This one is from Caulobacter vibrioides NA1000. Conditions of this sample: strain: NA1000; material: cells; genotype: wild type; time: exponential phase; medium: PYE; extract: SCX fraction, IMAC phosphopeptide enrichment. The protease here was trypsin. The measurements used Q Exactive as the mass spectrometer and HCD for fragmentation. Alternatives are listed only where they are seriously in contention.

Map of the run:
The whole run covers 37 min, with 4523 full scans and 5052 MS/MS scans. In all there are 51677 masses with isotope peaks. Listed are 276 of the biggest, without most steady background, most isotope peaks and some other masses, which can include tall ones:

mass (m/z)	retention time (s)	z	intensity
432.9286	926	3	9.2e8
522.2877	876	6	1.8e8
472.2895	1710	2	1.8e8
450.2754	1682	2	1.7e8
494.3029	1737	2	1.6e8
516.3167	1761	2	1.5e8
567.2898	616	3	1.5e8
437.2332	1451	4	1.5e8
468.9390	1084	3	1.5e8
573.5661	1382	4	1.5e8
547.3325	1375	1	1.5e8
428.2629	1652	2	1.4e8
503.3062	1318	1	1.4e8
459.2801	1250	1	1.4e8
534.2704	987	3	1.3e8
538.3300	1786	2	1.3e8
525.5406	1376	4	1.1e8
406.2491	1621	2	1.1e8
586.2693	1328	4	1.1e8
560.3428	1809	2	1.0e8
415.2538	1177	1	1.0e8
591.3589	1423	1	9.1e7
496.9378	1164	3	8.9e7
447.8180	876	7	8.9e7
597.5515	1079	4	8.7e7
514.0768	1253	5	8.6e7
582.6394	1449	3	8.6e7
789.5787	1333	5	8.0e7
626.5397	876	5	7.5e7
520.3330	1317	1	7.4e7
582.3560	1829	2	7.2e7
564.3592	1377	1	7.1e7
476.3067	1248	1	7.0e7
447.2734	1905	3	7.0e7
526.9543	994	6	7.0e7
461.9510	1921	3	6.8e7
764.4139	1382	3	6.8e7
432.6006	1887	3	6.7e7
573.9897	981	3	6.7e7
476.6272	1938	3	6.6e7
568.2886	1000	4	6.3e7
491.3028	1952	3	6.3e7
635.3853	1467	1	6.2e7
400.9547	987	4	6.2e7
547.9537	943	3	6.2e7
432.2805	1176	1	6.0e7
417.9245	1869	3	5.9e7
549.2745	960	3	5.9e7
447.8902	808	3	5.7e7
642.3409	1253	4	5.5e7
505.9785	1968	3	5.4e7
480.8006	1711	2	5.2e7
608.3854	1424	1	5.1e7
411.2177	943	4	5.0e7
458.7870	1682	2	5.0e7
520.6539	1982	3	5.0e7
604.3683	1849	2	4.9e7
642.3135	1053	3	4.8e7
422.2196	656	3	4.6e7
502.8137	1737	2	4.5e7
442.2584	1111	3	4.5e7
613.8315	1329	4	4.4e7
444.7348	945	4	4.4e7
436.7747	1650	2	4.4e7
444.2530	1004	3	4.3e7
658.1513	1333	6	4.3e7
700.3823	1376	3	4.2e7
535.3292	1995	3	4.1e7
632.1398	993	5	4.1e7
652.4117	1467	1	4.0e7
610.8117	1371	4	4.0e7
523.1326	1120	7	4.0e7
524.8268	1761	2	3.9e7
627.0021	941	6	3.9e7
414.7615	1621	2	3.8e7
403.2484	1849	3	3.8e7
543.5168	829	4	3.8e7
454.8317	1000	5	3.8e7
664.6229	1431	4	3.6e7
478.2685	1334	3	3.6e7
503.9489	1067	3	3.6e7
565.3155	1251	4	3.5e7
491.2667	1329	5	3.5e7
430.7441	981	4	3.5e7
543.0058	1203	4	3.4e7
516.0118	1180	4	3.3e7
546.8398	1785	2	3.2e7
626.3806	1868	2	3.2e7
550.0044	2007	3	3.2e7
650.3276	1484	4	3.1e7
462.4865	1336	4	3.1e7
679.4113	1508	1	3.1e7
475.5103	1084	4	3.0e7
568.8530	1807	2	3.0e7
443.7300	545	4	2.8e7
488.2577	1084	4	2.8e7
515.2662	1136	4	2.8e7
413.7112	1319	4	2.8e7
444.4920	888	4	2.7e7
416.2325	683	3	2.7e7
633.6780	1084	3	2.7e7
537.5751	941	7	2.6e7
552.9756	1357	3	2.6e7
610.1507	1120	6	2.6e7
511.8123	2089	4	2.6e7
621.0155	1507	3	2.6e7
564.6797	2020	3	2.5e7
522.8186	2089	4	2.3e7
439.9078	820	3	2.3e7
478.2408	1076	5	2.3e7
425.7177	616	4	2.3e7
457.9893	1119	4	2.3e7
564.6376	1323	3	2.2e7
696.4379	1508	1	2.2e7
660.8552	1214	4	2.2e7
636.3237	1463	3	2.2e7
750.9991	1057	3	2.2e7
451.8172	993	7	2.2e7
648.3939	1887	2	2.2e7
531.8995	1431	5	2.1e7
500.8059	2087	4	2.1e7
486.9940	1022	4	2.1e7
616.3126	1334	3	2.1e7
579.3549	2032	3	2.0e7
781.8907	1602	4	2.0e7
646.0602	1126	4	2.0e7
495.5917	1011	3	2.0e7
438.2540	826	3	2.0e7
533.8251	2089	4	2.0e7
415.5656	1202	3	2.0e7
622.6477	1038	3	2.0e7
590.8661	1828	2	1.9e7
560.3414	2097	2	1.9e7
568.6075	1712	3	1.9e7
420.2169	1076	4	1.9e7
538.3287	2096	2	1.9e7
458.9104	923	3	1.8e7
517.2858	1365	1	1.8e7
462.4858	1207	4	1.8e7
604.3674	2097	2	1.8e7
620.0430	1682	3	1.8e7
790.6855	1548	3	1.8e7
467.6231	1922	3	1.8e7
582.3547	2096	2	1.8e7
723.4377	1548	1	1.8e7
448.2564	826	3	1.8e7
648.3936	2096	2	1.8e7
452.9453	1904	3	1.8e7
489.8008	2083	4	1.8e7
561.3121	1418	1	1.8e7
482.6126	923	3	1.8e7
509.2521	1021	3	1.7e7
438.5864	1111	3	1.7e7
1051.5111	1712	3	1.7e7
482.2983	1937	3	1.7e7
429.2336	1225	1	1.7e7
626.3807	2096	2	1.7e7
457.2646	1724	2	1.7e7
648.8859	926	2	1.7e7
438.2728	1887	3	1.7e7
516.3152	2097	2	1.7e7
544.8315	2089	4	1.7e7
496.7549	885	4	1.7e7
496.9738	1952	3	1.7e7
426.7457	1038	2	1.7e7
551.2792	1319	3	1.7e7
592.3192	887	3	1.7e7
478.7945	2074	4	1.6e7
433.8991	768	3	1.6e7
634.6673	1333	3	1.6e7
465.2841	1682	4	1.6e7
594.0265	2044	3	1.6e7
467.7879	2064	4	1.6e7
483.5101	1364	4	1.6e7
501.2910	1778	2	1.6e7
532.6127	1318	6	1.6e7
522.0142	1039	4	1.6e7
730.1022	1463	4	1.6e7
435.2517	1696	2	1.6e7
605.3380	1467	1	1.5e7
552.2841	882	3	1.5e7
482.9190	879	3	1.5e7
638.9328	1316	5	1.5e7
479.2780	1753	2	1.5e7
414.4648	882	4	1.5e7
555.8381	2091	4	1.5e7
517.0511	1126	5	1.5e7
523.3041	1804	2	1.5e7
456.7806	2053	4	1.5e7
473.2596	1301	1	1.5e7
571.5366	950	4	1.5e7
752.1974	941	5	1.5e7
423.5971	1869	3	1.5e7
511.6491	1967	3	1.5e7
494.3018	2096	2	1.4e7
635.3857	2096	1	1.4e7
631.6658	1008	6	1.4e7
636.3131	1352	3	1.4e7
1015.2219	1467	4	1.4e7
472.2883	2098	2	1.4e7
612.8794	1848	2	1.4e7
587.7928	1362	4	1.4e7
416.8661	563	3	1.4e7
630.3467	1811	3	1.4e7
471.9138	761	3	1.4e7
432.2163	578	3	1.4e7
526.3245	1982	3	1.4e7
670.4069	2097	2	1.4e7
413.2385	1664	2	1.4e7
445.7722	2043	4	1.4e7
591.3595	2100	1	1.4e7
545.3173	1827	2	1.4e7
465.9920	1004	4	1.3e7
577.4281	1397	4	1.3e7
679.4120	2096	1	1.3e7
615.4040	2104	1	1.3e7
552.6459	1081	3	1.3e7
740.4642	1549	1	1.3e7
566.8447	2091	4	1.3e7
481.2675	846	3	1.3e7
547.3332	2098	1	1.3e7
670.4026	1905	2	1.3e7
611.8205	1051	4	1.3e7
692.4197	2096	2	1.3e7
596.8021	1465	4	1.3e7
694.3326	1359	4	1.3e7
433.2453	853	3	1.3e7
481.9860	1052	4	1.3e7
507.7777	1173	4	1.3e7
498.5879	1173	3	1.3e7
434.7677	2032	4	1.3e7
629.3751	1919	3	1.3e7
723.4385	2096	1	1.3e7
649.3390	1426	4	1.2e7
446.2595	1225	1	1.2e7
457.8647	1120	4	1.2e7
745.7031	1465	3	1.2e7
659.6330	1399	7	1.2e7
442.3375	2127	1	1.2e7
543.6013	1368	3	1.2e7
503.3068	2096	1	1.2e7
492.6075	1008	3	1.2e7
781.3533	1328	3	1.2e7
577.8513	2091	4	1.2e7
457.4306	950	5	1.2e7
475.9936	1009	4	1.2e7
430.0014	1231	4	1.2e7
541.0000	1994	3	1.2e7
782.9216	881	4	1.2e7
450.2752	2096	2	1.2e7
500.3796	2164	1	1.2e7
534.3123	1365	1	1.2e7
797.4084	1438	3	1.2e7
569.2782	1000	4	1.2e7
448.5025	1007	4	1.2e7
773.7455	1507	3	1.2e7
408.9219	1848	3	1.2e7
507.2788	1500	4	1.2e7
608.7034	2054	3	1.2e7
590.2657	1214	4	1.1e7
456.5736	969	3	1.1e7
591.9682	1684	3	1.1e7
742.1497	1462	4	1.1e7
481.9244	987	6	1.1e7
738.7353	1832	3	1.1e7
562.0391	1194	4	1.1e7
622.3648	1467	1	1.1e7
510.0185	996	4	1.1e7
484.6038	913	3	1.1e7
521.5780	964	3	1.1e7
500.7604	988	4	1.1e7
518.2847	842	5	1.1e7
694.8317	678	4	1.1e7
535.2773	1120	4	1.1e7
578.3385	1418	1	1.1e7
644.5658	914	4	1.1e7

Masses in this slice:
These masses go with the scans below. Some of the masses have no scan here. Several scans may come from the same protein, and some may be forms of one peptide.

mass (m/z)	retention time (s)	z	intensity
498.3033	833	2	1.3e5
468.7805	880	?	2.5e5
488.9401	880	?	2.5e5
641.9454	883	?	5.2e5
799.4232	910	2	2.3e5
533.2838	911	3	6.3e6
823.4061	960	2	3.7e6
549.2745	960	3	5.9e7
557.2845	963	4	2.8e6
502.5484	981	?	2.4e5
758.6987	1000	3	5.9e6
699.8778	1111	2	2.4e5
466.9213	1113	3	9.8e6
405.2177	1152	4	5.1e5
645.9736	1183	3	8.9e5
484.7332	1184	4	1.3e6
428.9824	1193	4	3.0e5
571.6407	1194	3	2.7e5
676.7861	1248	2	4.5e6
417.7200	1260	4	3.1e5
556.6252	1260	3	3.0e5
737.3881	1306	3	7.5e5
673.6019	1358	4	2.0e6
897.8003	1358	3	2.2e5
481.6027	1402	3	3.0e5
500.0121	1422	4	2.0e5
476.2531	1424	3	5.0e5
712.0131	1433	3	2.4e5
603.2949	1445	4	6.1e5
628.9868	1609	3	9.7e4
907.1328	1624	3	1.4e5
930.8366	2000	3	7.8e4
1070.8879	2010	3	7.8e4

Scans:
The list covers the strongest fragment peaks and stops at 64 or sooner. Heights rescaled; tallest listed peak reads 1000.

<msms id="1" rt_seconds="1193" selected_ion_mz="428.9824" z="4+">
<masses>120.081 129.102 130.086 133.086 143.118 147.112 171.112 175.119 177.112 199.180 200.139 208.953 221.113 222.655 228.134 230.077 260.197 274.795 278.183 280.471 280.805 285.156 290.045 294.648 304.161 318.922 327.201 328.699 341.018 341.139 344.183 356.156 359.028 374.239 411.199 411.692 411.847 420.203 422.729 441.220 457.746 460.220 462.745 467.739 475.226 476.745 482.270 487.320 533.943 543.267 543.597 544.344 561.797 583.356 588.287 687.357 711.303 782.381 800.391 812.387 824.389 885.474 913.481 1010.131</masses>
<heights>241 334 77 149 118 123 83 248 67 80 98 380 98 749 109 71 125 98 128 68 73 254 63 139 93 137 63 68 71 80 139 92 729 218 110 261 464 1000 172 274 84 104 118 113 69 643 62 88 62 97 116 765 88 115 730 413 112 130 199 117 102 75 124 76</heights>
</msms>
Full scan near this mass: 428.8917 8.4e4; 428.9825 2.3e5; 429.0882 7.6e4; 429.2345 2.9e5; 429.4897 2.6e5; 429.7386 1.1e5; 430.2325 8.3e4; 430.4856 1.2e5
Interpretation: ILREATDGGLVFHER
Conf.: confident, 99%
Annotated peaks: 120.081 [imm. F] | 175.119 [y1] | 199.180 [a2] | 221.113 [y3 2+] | 228.134 [internal-GGL] | 230.077 [internal-DGG] | 294.648 [y4 2+] | 304.161 [y2] | 327.201 [internal-GGLV] | 344.183 [y5 2+] | 441.220 [y3] | 457.746 [y8 2+] | 533.943 [y14 3+] | 583.356 [b5] | 588.287 [y4] | 687.357 [y5] | 885.474 [a9] | 913.481 [b9]

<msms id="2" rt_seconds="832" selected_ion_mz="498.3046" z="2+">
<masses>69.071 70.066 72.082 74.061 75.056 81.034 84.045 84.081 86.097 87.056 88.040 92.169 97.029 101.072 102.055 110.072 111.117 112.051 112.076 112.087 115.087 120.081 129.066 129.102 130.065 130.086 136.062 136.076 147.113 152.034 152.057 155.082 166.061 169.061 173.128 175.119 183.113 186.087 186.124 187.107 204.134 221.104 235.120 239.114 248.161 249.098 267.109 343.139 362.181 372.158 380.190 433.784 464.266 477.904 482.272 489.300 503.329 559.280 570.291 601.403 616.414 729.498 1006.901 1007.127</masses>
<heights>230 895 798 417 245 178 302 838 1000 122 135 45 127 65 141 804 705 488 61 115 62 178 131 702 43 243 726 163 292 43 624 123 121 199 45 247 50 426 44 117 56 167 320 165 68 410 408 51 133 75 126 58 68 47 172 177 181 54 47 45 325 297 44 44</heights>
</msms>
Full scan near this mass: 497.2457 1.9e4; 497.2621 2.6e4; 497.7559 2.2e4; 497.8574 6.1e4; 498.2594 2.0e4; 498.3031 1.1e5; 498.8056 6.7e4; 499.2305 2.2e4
Interpretation: EHIISLRK
Conf.: confident, 99%
Annotated peaks: 84.045 [imm. E-H2O] | 84.081 [imm. K-NH3] | 86.097 [imm. L/I] | 102.055 [a1] | 110.072 [imm. H] | 112.087 [imm. R-NH3] | 129.102 [y1-H2O] | 130.086 [y1-NH3] | 147.113 [y1] | 239.114 [a2] | 249.098 [b2-H2O] | 267.109 [b2] | 362.181 [b3-H2O] | 380.190 [b3] | 433.784 [y7 2+] | 489.300 [prec-H2O 2+] | 503.329 [y4] | 616.414 [y5] | 729.498 [y6]

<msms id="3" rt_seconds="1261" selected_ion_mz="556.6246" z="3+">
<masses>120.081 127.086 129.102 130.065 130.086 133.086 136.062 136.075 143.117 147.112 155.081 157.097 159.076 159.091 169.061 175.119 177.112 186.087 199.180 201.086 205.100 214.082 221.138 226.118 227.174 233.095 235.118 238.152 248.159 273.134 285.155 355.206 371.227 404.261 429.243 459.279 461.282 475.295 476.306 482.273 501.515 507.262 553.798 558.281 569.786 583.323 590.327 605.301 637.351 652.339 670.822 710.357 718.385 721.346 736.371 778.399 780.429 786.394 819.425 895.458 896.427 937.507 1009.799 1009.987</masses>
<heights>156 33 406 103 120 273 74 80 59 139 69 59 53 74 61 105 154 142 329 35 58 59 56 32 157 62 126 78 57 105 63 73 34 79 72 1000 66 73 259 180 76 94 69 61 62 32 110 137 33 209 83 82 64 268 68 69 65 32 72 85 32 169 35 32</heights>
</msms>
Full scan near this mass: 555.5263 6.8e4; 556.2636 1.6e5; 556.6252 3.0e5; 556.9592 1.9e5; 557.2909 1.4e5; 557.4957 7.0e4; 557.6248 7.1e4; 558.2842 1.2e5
Interpretation: LLTMAGWDKPAEHAK
Conf.: confident, 99%
Annotated peaks: 129.102 [y1-H2O] | 130.086 [y1-NH3] | 147.112 [y1] | 159.091 [imm. W] | 199.180 [a2] | 227.174 [b2] | 355.206 [y3] | 569.786 [y10 2+] | 605.301 [y11 2+] | 652.339 [y6] | 670.822 [y12 2+] | 721.346 [y13 2+] | 780.429 [y7] | 895.458 [y8]

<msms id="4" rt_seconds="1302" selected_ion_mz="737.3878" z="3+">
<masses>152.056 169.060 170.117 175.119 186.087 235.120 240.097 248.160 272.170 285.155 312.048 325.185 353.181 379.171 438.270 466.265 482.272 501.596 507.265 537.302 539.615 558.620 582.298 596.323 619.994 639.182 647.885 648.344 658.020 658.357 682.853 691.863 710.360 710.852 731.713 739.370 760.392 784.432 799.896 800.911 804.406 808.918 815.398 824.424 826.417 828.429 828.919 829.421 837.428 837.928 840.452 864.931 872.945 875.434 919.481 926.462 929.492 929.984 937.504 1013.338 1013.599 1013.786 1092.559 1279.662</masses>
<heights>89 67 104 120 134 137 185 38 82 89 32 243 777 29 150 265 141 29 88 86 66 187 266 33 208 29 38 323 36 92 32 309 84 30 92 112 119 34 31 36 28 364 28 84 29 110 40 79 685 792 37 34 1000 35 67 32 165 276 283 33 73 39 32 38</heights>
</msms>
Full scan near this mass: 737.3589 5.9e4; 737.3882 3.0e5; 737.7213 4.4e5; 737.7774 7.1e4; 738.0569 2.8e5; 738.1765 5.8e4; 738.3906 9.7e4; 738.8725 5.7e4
Interpretation: (pyro)-QQIIAGPHSPGYYRVNGTIR
Conf.: fairly confident, 90%
Annotated peaks: 175.119 [y1] | 235.120 [internal-PH] | 240.097 [b2] | 325.185 [a3] | 353.181 [b3] | 379.171 [internal-GPHS] | 438.270 [a4] | 466.265 [b4] | 537.302 [b5] | 619.994 [y17 3+] | 648.344 [y11 2+] | 682.853 [y12-H2O 2+] | 691.863 [y12 2+] | 731.713 [prec-NH3 3+] | 760.392 [y13 2+] | 808.918 [y14 2+] | 828.429 [b8] | 828.919 [y15-NH3 2+] | 829.421 [y15-NH3 2+ isotope] | 837.428 [y15 2+] | 837.928 [y15 2+ isotope] | 872.945 [y16 2+] | 929.492 [y17 2+]

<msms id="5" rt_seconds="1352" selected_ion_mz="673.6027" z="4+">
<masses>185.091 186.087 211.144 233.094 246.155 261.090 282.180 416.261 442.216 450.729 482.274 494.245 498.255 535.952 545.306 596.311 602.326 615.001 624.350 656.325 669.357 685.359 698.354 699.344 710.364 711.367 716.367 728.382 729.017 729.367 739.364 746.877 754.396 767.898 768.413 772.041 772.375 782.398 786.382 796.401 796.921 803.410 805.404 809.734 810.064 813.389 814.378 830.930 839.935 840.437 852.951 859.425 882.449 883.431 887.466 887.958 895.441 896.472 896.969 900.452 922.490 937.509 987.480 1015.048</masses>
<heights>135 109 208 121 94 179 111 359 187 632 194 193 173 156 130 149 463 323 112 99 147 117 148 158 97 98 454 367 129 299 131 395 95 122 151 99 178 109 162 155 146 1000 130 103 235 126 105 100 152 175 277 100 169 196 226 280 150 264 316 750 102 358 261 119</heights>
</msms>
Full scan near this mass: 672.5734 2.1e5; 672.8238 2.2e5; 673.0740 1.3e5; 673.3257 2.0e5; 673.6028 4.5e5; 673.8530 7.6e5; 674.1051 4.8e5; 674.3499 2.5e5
Interpretation: LPLASPLTHGREDFAVSPSNGEAVAR
Conf.: fairly confident, 90%
Annotated peaks: 185.091 [internal-SP] | 211.144 [b2] | 246.155 [y2] | 282.180 [internal-PLA] | 416.261 [y4] | 442.216 [y9-NH3 2+] | 450.729 [y9 2+] | 494.245 [y10 2+] | 535.952 [b15 3+] | 545.306 [y5] | 602.326 [y6] | 685.359 [b13-H2O 2+] | 698.354 [y7-H2O] | 699.344 [y7-NH3] | 716.367 [y7] | 767.898 [b14 2+] | 786.382 [y8-NH3] | 803.410 [y8] | 852.951 [b16 2+] | 882.449 [y9-H2O] | 883.431 [y9-NH3] | 887.466 [b17-H2O 2+] | 887.958 [b17-NH3 2+] | 896.472 [b17 2+] | 896.969 [b17 2+ isotope] | 900.452 [y9] | 987.480 [y10]

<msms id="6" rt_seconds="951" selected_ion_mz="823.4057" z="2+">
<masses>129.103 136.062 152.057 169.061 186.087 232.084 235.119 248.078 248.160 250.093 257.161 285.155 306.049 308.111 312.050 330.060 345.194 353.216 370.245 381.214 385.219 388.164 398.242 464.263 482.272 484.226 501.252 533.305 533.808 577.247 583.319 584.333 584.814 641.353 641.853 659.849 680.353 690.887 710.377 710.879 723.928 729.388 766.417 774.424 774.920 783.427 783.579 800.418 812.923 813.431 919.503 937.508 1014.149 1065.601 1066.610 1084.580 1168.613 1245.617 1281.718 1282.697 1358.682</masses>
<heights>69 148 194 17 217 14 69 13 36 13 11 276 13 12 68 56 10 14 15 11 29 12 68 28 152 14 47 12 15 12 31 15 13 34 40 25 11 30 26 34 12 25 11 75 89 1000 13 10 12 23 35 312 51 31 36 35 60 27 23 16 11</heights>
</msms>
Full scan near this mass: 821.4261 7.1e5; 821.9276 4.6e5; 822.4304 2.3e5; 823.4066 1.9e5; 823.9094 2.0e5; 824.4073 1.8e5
Interpretation: GQVLCKPGS(ph)ITPHTK
Conf.: leaning, 80%
Lower-ranked matches: GQVLCKPGSIT(ph)PHTK - doubtful, 10%
Annotated peaks under the best match: 129.103 [y1-H2O] | 169.061 [b2-NH3] | 186.087 [b2] | 235.119 [internal-PH] | 248.160 [y2] | 257.161 [a3] | 285.155 [b3] | 345.194 [internal-LCK] | 370.245 [a4] | 381.214 [b4-NH3] | 385.219 [y3] | 398.242 [b4] | 464.263 [y4-H2O] | 482.272 [y4] | 484.226 [b5-NH3] | 501.252 [b5] | 583.319 [y5] | 774.424 [prec-H3PO4 2+] | 774.920 [prec-H3PO4 2+ isotope] | 919.503 [y9-H3PO4]

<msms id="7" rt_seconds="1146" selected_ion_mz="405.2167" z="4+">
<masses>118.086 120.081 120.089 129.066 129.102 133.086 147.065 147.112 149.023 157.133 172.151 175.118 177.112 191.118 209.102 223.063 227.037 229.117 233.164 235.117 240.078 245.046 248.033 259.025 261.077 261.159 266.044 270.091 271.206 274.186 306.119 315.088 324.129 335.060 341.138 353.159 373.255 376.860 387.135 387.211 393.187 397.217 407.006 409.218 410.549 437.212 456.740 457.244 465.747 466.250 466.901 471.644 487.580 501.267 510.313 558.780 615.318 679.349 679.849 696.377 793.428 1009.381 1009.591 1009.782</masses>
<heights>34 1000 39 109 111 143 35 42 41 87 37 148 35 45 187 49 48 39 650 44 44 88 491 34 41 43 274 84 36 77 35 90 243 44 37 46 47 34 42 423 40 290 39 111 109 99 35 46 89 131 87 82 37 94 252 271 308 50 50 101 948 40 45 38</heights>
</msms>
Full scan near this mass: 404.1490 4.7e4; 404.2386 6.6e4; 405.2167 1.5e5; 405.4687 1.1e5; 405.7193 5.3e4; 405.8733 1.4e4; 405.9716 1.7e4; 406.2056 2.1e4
Interpretation: FIGALDAHPADHVVR
Conf.: confident, 99%
Annotated peaks: 120.081 [imm. F] | 129.066 [internal-GA] | 175.118 [y1] | 209.102 [internal-AH] | 229.117 [internal-LD] | 233.164 [a2] | 235.117 [internal-HP] | 261.159 [b2] | 274.186 [y2] | 324.129 [internal-DAH] | 373.255 [y3] | 397.217 [y7 2+] | 410.549 [y11 3+] | 437.212 [internal-LDAH] | 456.740 [y8-H2O 2+] | 465.747 [y8 2+] | 501.267 [y9 2+] | 510.313 [y4] | 558.780 [y10 2+] | 615.318 [y11 2+] | 679.349 [y13 2+] | 679.849 [y13 2+ isotope] | 696.377 [y6] | 793.428 [y7]

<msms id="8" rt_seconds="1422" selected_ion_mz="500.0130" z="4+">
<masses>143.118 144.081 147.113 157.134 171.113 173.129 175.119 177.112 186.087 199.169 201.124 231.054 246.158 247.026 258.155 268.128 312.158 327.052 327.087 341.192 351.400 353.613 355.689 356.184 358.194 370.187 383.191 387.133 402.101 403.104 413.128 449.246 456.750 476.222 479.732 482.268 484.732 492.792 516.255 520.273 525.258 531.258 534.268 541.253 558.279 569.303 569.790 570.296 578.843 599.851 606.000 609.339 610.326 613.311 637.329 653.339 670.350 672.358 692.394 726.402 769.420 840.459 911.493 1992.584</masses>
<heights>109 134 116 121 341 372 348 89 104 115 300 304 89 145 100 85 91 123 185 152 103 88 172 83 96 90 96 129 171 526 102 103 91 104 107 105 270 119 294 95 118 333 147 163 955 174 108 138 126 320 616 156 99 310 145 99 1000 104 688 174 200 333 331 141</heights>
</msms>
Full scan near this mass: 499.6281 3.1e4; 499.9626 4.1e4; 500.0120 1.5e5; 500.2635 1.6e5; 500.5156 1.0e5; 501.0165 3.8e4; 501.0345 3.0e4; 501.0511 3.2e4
Interpretation: TRWNPTETVAAVTDLHGK isolated at M+1
Conf.: confident, 99%
Annotated peaks: 147.113 [y1] | 258.155 [b2] | 341.192 [y3] | 484.732 [b8-H2O 2+] | 534.268 [b9-H2O 2+] | 541.253 [b4-NH3] | 558.279 [b4] | 569.303 [y5] | 569.790 [b10-H2O 2+] | 570.296 [b10-H2O 2+ isotope] | 670.350 [y6] | 769.420 [y7] | 840.459 [y8] | 911.493 [y9]

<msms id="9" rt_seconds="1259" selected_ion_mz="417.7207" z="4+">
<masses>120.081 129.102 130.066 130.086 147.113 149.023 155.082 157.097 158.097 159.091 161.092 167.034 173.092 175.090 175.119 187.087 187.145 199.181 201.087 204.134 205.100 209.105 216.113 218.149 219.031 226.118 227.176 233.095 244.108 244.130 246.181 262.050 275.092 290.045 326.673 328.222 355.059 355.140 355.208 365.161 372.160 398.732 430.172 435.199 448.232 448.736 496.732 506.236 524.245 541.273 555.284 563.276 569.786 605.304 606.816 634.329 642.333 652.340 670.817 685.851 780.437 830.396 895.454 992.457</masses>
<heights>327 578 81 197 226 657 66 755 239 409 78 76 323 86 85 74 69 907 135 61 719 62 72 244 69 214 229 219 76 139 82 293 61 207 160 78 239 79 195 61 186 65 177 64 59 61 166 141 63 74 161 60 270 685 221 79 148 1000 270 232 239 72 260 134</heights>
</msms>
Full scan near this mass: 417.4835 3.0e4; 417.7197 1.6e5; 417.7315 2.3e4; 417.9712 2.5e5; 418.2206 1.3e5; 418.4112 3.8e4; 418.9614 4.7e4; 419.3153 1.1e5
The same neutral mass as scan 3, at another charge and at about the same time. Shared peaks include scan 3's y1, y3, y6, y7, y8, y10 2+, y11 2+ and y12 2+.
Interpretation: LLTMAGWDKPAEHAK
Conf.: confident, 99%
Annotated peaks: 129.102 [y1-H2O] | 130.086 [y1-NH3] | 147.113 [y1] | 159.091 [imm. W] | 173.092 [internal-AE-CO] | 199.181 [a2] | 201.087 [internal-AE] | 205.100 [internal-TM-CO] | 209.105 [internal-HA] | 216.113 [internal-GW-CO] | 218.149 [y2] | 227.176 [b2] | 233.095 [internal-TM] | 244.108 [internal-GW] | 244.130 [internal-DK] | 326.673 [y6 2+] | 328.222 [b3] | 355.208 [y3] | 430.172 [internal-AGWD] | 435.199 [internal-PAEH] | 448.232 [y8 2+] | 448.736 [y8 2+ isotope] | 506.236 [internal-PAEHA] | 541.273 [y9 2+] | 555.284 [y5] | 569.786 [y10 2+] | 605.304 [y11 2+] | 634.329 [y6-H2O] | 652.340 [y6] | 670.817 [y12 2+] | 780.437 [y7] | 895.454 [y8]

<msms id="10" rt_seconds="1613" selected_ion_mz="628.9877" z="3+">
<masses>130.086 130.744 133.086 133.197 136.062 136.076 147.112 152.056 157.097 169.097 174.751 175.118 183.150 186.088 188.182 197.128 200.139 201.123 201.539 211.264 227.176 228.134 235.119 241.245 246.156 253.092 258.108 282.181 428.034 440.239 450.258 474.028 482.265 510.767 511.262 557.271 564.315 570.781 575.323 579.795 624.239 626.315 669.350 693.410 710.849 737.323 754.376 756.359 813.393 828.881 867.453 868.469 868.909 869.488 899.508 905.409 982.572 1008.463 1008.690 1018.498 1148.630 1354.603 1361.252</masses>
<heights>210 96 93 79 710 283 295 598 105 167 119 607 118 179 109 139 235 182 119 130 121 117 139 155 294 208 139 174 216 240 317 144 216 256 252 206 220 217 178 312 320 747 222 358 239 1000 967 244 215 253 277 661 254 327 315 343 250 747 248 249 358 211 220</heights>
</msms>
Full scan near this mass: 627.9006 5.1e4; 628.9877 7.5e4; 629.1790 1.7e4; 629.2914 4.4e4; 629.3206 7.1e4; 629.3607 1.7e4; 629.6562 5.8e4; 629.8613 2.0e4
Interpretation: HDNAGEIPALIQWAHGR
Conf.: confident, 99%
Annotated peaks: 175.118 [y1] | 253.092 [b2] | 258.108 [internal-AGE] | 282.181 [internal-IPA] | 440.239 [y4] | 482.265 [y8-NH3 2+] | 624.239 [b6] | 626.315 [y5] | 737.323 [b7] | 754.376 [y6] | 867.453 [y7] | 905.409 [b9] | 1018.498 [b10] | 1148.630 [y10]

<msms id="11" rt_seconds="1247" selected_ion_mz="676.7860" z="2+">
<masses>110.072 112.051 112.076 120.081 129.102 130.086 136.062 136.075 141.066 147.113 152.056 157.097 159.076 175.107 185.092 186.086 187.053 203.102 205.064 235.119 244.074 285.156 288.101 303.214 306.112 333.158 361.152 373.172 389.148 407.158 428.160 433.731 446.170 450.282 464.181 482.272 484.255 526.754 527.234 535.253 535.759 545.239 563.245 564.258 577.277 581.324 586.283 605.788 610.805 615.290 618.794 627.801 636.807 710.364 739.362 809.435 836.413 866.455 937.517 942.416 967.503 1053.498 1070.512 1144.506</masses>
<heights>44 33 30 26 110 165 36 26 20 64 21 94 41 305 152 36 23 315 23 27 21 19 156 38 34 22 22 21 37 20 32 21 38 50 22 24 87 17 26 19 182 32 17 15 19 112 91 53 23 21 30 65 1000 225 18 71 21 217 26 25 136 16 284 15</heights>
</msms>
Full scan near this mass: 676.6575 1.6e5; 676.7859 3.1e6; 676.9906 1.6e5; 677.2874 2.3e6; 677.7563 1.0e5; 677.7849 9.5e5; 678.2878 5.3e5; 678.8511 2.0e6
Interpretation: TT(ph)CTGVEMFRK
Conf.: tentative, 50%
Lower-ranked matches: T(ph)TCTGVEMFRK - tentative, 40%
Annotated peaks under the best match: 120.081 [imm. F] | 129.102 [y1-H2O] | 130.086 [y1-NH3] | 141.066 [internal-TG-H2O] | 147.113 [y1] | 157.097 [internal-GV] | 159.076 [internal-TG] | 185.092 [b2-H3PO4] | 187.053 [internal-CT-H2O] | 205.064 [internal-CT] | 288.101 [b3-H3PO4] | 303.214 [y2] | 361.152 [internal-CTGV] | 389.148 [b4-H3PO4] | 433.731 [y7 2+] | 446.170 [b5-H3PO4] | 450.282 [y3] | 484.255 [y8 2+] | 526.754 [y9-H2O 2+] | 535.759 [y9 2+] | 545.239 [b6-H3PO4] | 564.258 [internal-EMFR] | 577.277 [y10-H3PO4 2+] | 581.324 [y4] | 627.801 [prec-H3PO4 2+] | 710.364 [y5] | 809.435 [y6] | 866.455 [y7] | 967.503 [y8] | 1070.512 [y9]

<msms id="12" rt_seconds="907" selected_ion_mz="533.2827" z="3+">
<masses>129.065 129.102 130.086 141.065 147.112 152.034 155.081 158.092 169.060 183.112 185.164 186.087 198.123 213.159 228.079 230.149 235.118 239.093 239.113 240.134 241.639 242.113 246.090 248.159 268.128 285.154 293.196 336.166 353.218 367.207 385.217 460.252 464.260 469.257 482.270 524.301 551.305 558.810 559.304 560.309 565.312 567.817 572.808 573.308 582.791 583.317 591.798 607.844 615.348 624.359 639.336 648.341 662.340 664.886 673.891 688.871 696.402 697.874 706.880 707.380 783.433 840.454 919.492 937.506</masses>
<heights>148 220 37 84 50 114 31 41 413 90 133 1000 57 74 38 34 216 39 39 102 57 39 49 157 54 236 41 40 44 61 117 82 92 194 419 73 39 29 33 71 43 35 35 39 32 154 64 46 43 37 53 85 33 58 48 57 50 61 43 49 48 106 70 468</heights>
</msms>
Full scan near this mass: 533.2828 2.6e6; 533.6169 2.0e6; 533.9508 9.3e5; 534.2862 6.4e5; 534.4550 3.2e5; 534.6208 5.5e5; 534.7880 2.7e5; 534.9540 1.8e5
Interpretation: GQVLC(diox)KPGSITPHTK
Conf.: fairly confident, 85%
Annotated peaks: 129.102 [y1-H2O] | 130.086 [y1-NH3] | 147.112 [y1] | 155.081 [internal-PG] | 158.092 [a2] | 169.060 [b2-NH3] | 185.164 [internal-VL-CO] | 186.087 [b2] | 213.159 [internal-VL] | 230.149 [y2-H2O] | 235.118 [internal-PH] | 239.113 [internal-HT] | 241.639 [y4 2+] | 242.113 [internal-PGS] | 248.159 [y2] | 268.128 [b3-NH3] | 285.154 [b3] | 336.166 [internal-TPH] | 367.207 [y3-H2O] | 385.217 [y3] | 460.252 [y9-H2O 2+] | 464.260 [y4-H2O] | 469.257 [y9 2+] | 482.270 [y4] | 524.301 [y10-H2O 2+] | 565.312 [y5-H2O] | 583.317 [y5] | 591.798 [y11-H2O 2+] | 648.341 [y12-H2O 2+] | 696.402 [y6] | 697.874 [y13-H2O 2+] | 706.880 [y13 2+] | 707.380 [y13 2+ isotope] | 783.433 [y7] | 840.454 [y8] | 919.492 [y9-H2O] | 937.506 [y9]

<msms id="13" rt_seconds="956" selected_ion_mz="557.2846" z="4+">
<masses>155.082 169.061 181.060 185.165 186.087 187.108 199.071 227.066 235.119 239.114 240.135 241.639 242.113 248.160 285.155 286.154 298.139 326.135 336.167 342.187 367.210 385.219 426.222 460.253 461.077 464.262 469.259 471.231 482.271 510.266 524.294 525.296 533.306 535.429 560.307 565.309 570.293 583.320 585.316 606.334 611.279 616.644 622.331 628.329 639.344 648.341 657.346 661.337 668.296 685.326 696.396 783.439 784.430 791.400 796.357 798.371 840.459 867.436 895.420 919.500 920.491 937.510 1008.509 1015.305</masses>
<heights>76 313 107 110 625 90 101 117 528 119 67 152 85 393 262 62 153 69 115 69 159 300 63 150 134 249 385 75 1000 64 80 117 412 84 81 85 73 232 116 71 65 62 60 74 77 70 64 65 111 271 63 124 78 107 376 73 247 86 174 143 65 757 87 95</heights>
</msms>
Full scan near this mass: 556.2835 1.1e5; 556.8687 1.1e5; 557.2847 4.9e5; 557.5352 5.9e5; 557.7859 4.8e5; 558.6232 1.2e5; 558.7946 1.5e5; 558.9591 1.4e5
Relative to scan 12, the neutral mass is about 628.28 Da heavier. The peaks in common include scan 12's y4, y4 2+, y5, y6, y7, y8, y9 and y9 2+.
Interpretation: EDVERGQVLC(diox)KPGSITPHTK
Conf.: fairly confident, 90%
Annotated peaks: 155.082 [internal-PG] | 186.087 [internal-GQ] | 227.066 [b2-H2O] | 235.119 [internal-PH] | 239.114 [internal-HT] | 241.639 [y4 2+] | 242.113 [internal-PGS] | 248.160 [y2] | 285.155 [internal-GQV] | 326.135 [b3-H2O] | 336.167 [internal-TPH] | 342.187 [internal-RGQ] | 367.210 [y3-H2O] | 385.219 [y3] | 460.253 [y9-H2O 2+] | 464.262 [y4-H2O] | 469.259 [y9 2+] | 471.231 [internal-ERGQ] | 482.271 [y4] | 524.294 [y10-H2O 2+] | 533.306 [y10 2+] | 565.309 [y5-H2O] | 583.320 [y5] | 585.316 [y16 3+] | 611.279 [b5-H2O] | 628.329 [y17 3+] | 648.341 [y12-H2O 2+] | 657.346 [y12 2+] | 668.296 [b6-H2O] | 685.326 [b12-NH3 2+] | 696.396 [y6] | 783.439 [y7] | 796.357 [b7-H2O] | 840.459 [y8] | 895.420 [b8-H2O] | 919.500 [y9-H2O] | 920.491 [y9-NH3] | 937.510 [y9] | 1008.509 [b9-H2O]

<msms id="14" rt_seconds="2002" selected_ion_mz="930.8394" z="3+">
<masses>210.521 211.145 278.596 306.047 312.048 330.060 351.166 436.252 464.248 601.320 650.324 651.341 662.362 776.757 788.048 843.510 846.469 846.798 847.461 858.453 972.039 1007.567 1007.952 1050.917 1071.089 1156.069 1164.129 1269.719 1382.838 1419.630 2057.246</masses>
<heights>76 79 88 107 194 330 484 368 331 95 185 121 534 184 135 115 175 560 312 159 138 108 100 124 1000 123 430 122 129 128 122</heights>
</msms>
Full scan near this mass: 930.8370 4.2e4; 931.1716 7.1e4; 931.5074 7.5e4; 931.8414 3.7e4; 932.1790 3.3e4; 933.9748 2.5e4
Interpretation: (pyro)-QAAPLWGAALIKDEVTRLPDAPGVYR
Conf.: tentative, 60%
Annotated peaks: 211.145 [internal-PL] | 351.166 [b4] | 436.252 [a5] | 464.248 [b5] | 650.324 [b6] | 651.341 [b13-NH3 2+] | 662.362 [y6] | 846.469 [y23 3+] | 858.453 [y15 2+] | 1007.567 [b19 2+] | 1071.089 [y20 2+] | 1164.129 [y21 2+]

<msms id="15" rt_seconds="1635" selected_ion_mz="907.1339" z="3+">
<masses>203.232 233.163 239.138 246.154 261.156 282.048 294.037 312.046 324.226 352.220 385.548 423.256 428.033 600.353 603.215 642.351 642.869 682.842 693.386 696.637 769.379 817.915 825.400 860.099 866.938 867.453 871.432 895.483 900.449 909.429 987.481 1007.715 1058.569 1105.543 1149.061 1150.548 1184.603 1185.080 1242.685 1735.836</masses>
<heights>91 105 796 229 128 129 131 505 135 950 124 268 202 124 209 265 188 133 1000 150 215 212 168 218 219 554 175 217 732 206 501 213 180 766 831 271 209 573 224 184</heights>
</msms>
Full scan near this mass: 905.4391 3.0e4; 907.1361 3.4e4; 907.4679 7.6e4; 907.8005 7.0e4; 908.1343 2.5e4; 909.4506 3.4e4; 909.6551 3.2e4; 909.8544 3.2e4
Interpretation: (fo)-LPLASPLTHGREDFAVSPSNGEAVAR
Conf.: tentative, 40%
Annotated peaks: 239.138 [b2] | 246.154 [y2] | 324.226 [a3] | 352.220 [b3] | 423.256 [b4] | 860.099 [y25 3+] | 900.449 [y9] | 987.481 [y10] | 1105.543 [y21 2+] | 1149.061 [y22 2+]

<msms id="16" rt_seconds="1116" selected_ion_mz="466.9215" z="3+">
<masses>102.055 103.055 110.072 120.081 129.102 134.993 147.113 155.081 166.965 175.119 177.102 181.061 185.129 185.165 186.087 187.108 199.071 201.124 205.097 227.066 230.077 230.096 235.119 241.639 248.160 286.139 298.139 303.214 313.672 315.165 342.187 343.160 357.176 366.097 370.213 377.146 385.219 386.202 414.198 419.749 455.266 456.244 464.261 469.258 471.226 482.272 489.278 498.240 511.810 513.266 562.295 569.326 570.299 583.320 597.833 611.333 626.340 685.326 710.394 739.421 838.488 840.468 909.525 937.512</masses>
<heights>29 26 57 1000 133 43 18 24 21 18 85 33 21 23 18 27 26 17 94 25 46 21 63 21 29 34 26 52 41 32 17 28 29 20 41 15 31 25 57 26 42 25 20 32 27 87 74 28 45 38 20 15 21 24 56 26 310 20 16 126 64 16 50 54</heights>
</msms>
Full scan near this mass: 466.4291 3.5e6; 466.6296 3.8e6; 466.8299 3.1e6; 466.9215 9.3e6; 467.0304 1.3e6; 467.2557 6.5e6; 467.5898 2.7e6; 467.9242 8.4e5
Interpretation: FGGDLAVIHADRK
Conf.: confident, 99%
Annotated peaks: 110.072 [imm. H] | 120.081 [imm. F] | 129.102 [y1-H2O] | 147.113 [y1] | 177.102 [a2] | 185.129 [internal-LA] | 205.097 [b2] | 230.077 [internal-GGD] | 286.139 [internal-GDL] | 303.214 [y2] | 313.672 [y5 2+] | 343.160 [internal-GGDL] | 357.176 [internal-GDLA] | 370.213 [y6 2+] | 377.146 [b4] | 419.749 [y7 2+] | 455.266 [y8 2+] | 489.278 [y4] | 511.810 [y9 2+] | 569.326 [y10 2+] | 597.833 [y11 2+] | 626.340 [y5] | 739.421 [y6] | 838.488 [y7] | 909.525 [y8]

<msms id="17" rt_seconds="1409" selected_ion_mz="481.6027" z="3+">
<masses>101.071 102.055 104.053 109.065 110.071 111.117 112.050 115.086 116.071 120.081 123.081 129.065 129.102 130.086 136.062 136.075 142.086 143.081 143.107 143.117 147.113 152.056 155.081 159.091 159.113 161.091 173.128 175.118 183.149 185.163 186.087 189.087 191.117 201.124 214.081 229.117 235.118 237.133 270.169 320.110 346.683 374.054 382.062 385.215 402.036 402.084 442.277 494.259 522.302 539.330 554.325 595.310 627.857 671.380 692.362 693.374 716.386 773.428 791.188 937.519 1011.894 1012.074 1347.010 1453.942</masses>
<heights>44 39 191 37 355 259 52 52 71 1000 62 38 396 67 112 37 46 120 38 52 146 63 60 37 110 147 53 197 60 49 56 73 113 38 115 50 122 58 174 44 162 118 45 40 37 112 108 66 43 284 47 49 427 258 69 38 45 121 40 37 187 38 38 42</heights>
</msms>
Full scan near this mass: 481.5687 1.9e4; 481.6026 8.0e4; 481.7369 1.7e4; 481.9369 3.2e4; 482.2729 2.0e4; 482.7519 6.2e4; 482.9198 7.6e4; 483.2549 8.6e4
Interpretation: TSFLRPAMPGPLR
Conf.: confident, 99%
Annotated peaks: 104.053 [imm. M] | 120.081 [imm. F] | 155.081 [internal-PG] | 161.091 [a2] | 175.118 [y1] | 189.087 [b2] | 270.169 [y5 2+] | 442.277 [y4] | 522.302 [y5-NH3] | 539.330 [y5] | 554.325 [y10 2+] | 627.857 [y11 2+] | 671.380 [y12 2+] | 773.428 [b7]

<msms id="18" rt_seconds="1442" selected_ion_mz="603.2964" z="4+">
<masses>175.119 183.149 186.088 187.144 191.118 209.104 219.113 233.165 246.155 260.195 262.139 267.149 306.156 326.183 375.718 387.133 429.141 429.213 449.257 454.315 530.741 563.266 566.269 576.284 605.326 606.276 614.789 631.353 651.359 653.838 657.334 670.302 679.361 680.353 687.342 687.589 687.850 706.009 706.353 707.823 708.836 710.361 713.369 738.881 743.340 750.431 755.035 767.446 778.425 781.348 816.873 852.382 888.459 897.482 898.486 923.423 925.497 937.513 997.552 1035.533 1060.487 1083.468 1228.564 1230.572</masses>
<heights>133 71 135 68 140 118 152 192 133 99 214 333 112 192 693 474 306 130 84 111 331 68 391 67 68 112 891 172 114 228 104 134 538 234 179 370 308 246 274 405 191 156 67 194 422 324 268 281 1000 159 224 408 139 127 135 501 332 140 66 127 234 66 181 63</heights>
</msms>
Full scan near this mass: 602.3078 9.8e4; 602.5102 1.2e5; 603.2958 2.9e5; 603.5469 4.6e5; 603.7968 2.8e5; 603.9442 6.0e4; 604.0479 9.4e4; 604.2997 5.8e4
Interpretation: FFDRLVFAGEPAHAANANGYDK
Conf.: confident, 99%
Annotated peaks: 186.088 [internal-AN] | 191.118 [internal-FA-CO] | 209.104 [internal-AH] | 219.113 [internal-FA] | 262.139 [y2] | 267.149 [a2] | 306.156 [internal-PAH] | 530.741 [y10 2+] | 566.269 [b4] | 606.276 [y12-NH3 2+] | 614.789 [y12 2+] | 651.359 [a5] | 670.302 [y13-H2O 2+] | 679.361 [b5] | 706.009 [y20 3+] | 707.823 [y14 2+] | 743.340 [y15 2+] | 750.431 [a6] | 755.035 [y21 3+] | 778.425 [b6] | 781.348 [y7] | 816.873 [y16 2+] | 852.382 [y8] | 923.423 [y9] | 925.497 [b7] | 1035.533 [b9-H2O] | 1060.487 [y10] | 1228.564 [y12]

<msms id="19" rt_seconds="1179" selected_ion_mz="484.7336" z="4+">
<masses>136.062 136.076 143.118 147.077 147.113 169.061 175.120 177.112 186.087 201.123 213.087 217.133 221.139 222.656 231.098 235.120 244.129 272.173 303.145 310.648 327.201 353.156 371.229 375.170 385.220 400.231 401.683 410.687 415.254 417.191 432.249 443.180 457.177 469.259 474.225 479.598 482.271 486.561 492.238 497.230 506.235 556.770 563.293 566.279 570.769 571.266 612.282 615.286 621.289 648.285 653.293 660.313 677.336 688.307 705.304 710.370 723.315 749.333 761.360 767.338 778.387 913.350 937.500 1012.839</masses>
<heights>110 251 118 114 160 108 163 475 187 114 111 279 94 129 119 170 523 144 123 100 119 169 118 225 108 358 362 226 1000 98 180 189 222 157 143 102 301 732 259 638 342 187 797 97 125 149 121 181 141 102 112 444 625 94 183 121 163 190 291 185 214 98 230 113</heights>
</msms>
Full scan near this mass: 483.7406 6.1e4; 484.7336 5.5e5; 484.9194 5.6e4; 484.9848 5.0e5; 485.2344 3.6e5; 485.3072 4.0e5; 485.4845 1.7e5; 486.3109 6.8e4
Interpretation: EEGGRHTPFFTNYRPQ
Conf.: confident, 99%
Annotated peaks: 136.076 [imm. Y] | 147.077 [y1] | 231.098 [a2] | 244.129 [y2] | 375.170 [b7-H2O 2+] | 400.231 [y3] | 497.230 [b9-H2O 2+] | 506.235 [b9 2+] | 563.293 [y4] | 570.769 [b10-H2O 2+] | 571.266 [b10-H2O 2+ isotope] | 621.289 [b11-H2O 2+] | 648.285 [b6-H2O] | 660.313 [y5-NH3] | 677.336 [y5] | 749.333 [b7-H2O] | 761.360 [y6-NH3] | 767.338 [b7] | 778.387 [y6]

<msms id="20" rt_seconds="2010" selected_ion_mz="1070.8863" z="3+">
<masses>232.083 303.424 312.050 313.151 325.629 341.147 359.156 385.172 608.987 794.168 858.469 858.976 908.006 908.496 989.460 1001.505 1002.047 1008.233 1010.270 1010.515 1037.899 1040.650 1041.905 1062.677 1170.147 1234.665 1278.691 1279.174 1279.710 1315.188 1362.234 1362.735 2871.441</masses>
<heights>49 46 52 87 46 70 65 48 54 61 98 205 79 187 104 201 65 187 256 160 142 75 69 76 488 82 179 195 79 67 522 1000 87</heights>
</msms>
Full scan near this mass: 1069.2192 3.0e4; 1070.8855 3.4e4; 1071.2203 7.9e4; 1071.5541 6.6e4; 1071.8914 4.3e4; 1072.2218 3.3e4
Interpretation: ETGAEPASEPQIWVGPALRPMLPLYAFNR
Conf.: tentative, 60%
Annotated peaks: 341.147 [b4-H2O] | 359.156 [b4] | 385.172 [internal-EPAS] | 858.469 [y15 2+] | 908.006 [y16 2+] | 1170.147 [y20 2+] | 1234.665 [y21 2+] | 1362.234 [y24 2+] | 1362.735 [y24 2+ isotope]

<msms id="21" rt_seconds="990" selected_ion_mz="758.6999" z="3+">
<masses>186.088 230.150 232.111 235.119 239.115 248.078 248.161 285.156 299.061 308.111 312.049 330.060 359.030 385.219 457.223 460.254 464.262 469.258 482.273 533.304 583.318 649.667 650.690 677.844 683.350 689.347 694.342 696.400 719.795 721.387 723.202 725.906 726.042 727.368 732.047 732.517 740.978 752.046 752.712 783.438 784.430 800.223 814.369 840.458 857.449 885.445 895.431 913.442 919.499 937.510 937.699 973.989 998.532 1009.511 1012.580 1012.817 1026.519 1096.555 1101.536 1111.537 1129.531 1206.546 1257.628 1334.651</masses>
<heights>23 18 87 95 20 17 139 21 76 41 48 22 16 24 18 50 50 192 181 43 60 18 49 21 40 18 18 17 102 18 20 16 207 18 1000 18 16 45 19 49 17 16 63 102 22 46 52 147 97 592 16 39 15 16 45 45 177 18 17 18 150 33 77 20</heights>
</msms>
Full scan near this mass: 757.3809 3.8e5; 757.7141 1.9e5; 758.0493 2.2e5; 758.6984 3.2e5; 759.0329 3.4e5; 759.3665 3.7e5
Relative to scan 13, the neutral mass is about 47.97 Da heavier. The peaks in common include scan 13's y2, y3, y4, y5 and y6.
Interpretation: EDVERGQVLCKPGS(ph)ITPHTK
Conf.: fairly confident, 95%
Annotated peaks: 230.150 [y2-H2O] | 248.161 [y2] | 285.156 [internal-GQV] | 385.219 [y3] | 457.223 [b8 2+] | 460.254 [y9-H3PO4 2+] | 464.262 [y4-H2O] | 482.273 [y4] | 583.318 [y5] | 677.844 [b12 2+] | 696.400 [y6] | 726.042 [prec-H3PO4 3+] | 814.369 [b7] | 885.445 [a8] | 895.431 [b8-H2O] | 913.442 [b8] | 919.499 [y9-H3PO4] | 998.532 [a9] | 1026.519 [b9] | 1101.536 [a10] | 1129.531 [b10] | 1257.628 [b11]

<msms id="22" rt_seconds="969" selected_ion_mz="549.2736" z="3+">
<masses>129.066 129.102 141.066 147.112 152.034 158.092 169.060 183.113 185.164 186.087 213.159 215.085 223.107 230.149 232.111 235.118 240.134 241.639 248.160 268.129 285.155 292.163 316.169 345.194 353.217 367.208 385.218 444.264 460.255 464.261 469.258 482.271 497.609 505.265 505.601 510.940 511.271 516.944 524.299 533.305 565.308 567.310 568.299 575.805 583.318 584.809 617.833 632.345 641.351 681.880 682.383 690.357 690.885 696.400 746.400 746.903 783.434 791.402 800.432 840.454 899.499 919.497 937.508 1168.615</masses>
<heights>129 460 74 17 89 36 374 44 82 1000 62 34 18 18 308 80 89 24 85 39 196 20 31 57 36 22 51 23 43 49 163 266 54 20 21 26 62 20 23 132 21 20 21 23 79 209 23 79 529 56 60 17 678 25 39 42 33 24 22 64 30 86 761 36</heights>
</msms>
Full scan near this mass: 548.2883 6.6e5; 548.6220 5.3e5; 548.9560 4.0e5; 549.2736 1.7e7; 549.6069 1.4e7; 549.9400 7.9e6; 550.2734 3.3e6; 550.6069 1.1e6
Against scan 21, this peptide measures about 628.28 Da lighter. Recurring here: that scan's y2, y3, y4, y5 and y6. Moved by the same mass: that scan's b7 to 186.087 (b2 here), b8 to 285.155 (b3 here).
Interpretation: GQVLCKPGS(ph)ITPHTK
Conf.: confident, 99%
Annotated peaks: 129.102 [y1-H2O] | 147.112 [y1] | 158.092 [a2] | 169.060 [b2-NH3] | 186.087 [b2] | 230.149 [y2-H2O] | 241.639 [y4 2+] | 248.160 [y2] | 268.129 [b3-NH3] | 285.155 [b3] | 292.163 [y5 2+] | 316.169 [internal-VLC] | 345.194 [internal-LCK] | 367.208 [y3-H2O] | 385.218 [y3] | 444.264 [internal-VLCK] | 460.255 [y9-H3PO4 2+] | 464.261 [y4-H2O] | 482.271 [y4] | 524.299 [y10-H3PO4 2+] | 565.308 [y5-H2O] | 575.805 [y11-H3PO4 2+] | 583.318 [y5] | 632.345 [y12-H3PO4 2+] | 681.880 [y13-H3PO4 2+] | 682.383 [y13-H3PO4 2+ isotope] | 696.400 [y6] | 919.497 [y9-H3PO4]

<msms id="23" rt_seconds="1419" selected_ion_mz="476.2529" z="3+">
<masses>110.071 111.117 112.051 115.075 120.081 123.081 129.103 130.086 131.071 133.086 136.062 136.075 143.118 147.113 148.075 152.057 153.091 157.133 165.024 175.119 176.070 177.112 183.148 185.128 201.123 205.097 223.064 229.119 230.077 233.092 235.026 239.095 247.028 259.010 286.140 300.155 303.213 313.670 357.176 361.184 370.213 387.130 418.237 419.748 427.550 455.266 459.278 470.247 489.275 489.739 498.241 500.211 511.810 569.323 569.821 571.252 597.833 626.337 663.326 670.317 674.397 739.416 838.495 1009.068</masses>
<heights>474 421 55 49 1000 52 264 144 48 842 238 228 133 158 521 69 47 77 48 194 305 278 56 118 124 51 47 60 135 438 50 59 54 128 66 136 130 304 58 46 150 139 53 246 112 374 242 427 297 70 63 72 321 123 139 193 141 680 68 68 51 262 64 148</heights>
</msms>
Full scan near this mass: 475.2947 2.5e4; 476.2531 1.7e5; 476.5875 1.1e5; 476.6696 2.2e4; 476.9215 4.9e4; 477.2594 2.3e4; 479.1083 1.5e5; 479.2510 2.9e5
Compared with scan 16, the neutral mass is about 27.99 Da heavier. Shared peaks include that scan's y6, y6 2+, y7, y7 2+, y8 2+, y9 2+, y10 2+ and y11 2+. Shifted by that mass: that scan's b2 to 233.092.
Interpretation: (fo)-FGGDLAVIHADRK
Conf.: tentative, 55%
Annotated peaks: 110.071 [imm. H] | 120.081 [imm. F] | 129.103 [y1-H2O] | 130.086 [y1-NH3] | 147.113 [y1] | 148.075 [a1] | 157.133 [internal-LA-CO] | 176.070 [b1] | 185.128 [internal-LA] | 201.123 [internal-DL-CO] | 205.097 [a2] | 229.119 [internal-DL] | 230.077 [internal-GGD] | 233.092 [b2] | 286.140 [internal-GDL] | 300.155 [internal-DLA] | 303.213 [y2] | 313.670 [y5 2+] | 357.176 [internal-GDLA] | 370.213 [y6 2+] | 387.130 [b4-H2O] | 418.237 [y3] | 419.748 [y7 2+] | 455.266 [y8 2+] | 470.247 [prec-H2O 3+] | 489.275 [y4] | 500.211 [b5-H2O] | 511.810 [y9 2+] | 569.323 [y10 2+] | 569.821 [y10 2+ isotope] | 571.252 [b6-H2O] | 597.833 [y11 2+] | 626.337 [y5] | 670.317 [b7-H2O] | 739.416 [y6] | 838.495 [y7]

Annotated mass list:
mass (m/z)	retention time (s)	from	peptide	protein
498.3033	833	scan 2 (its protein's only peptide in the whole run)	EHIISLRK	tipN (rests on one peptide)
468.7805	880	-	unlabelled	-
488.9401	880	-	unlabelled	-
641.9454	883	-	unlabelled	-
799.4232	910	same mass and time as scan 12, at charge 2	GQVLC(diox)KPGSITPHTK	tufA
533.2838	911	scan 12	GQVLC(diox)KPGSITPHTK	tufA
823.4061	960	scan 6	GQVLCKPGS(ph)ITPHTK (site uncertain)	tufA
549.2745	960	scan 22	GQVLCKPGS(ph)ITPHTK	tufA
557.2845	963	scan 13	EDVERGQVLC(diox)KPGSITPHTK	tufA
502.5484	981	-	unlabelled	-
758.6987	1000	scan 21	EDVERGQVLCKPGS(ph)ITPHTK	tufA
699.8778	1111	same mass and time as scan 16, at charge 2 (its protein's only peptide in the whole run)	FGGDLAVIHADRK	hutA (rests on one peptide)
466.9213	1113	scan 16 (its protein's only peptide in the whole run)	FGGDLAVIHADRK	hutA (rests on one peptide)
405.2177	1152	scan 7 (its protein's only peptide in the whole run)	FIGALDAHPADHVVR	SpsF-related cytidylyltransferase (A0A0H3CBW8) (rests on one peptide)
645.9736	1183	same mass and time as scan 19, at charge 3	EEGGRHTPFFTNYRPQ	tufA
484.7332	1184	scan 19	EEGGRHTPFFTNYRPQ	tufA
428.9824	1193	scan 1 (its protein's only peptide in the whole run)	ILREATDGGLVFHER	Limonene-1,2-epoxide hydrolase (A0A0H3CC86) (rests on one peptide)
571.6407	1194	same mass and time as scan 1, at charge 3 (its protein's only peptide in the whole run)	ILREATDGGLVFHER	Limonene-1,2-epoxide hydrolase (A0A0H3CC86) (rests on one peptide)
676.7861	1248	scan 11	TT(ph)CTGVEMFRK (site uncertain)	tufA
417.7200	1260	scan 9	LLTMAGWDKPAEHAK	Zinc metalloprotease (A0A0H3CCN8)
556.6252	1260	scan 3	LLTMAGWDKPAEHAK	Zinc metalloprotease (A0A0H3CCN8)
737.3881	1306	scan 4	(pyro)-QQIIAGPHSPGYYRVNGTIR	Zinc metalloprotease (A0A0H3CCN8)
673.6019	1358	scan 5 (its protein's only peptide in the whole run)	LPLASPLTHGREDFAVSPSNGEAVAR	hdaA (rests on one peptide)
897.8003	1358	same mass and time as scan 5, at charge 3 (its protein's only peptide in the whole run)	LPLASPLTHGREDFAVSPSNGEAVAR	hdaA (rests on one peptide)
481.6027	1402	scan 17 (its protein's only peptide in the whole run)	TSFLRPAMPGPLR	PaaI-family thioesterase (A0A0H3C978) (rests on one peptide)
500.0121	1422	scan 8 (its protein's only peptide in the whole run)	TRWNPTETVAAVTDLHGK isolated at M+1	TonB-dependent receptor (A0A0H3C5S7) (rests on one peptide)
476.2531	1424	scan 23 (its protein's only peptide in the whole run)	(fo)-FGGDLAVIHADRK (uncertain)	hutA, if the peptide is right (rests on one peptide)
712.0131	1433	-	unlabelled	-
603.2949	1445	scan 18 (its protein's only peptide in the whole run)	FFDRLVFAGEPAHAANANGYDK	recF (rests on one peptide)
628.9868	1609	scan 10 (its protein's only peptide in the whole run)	HDNAGEIPALIQWAHGR	moaA (rests on one peptide)
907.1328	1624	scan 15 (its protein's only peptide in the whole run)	(fo)-LPLASPLTHGREDFAVSPSNGEAVAR (only a guess)	hdaA, if the peptide is right (rests on one peptide)
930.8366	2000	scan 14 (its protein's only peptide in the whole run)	(pyro)-QAAPLWGAALIKDEVTRLPDAPGVYR (uncertain)	uvrC, if the peptide is right (rests on one peptide)
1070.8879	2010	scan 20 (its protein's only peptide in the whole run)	ETGAEPASEPQIWVGPALRPMLPLYAFNR (uncertain)	Peptidase, C13 family (A0A0H3C9S0), if the peptide is right (rests on one peptide)

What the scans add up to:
- Scans 3, 4 and 9: 2 peptides of Zinc metalloprotease (CCNA_03619, A0A0H3CCN8). These scans cover residues 238-252 and 659-678 of its 706 residues.
- Scans 6, 11, 12, 13, 19, 21 and 22: 4 peptides of Elongation factor Tu (tufA, Q99QM0). These scans cover residues 256-266, 287-306 and 317-332 of its 396 residues.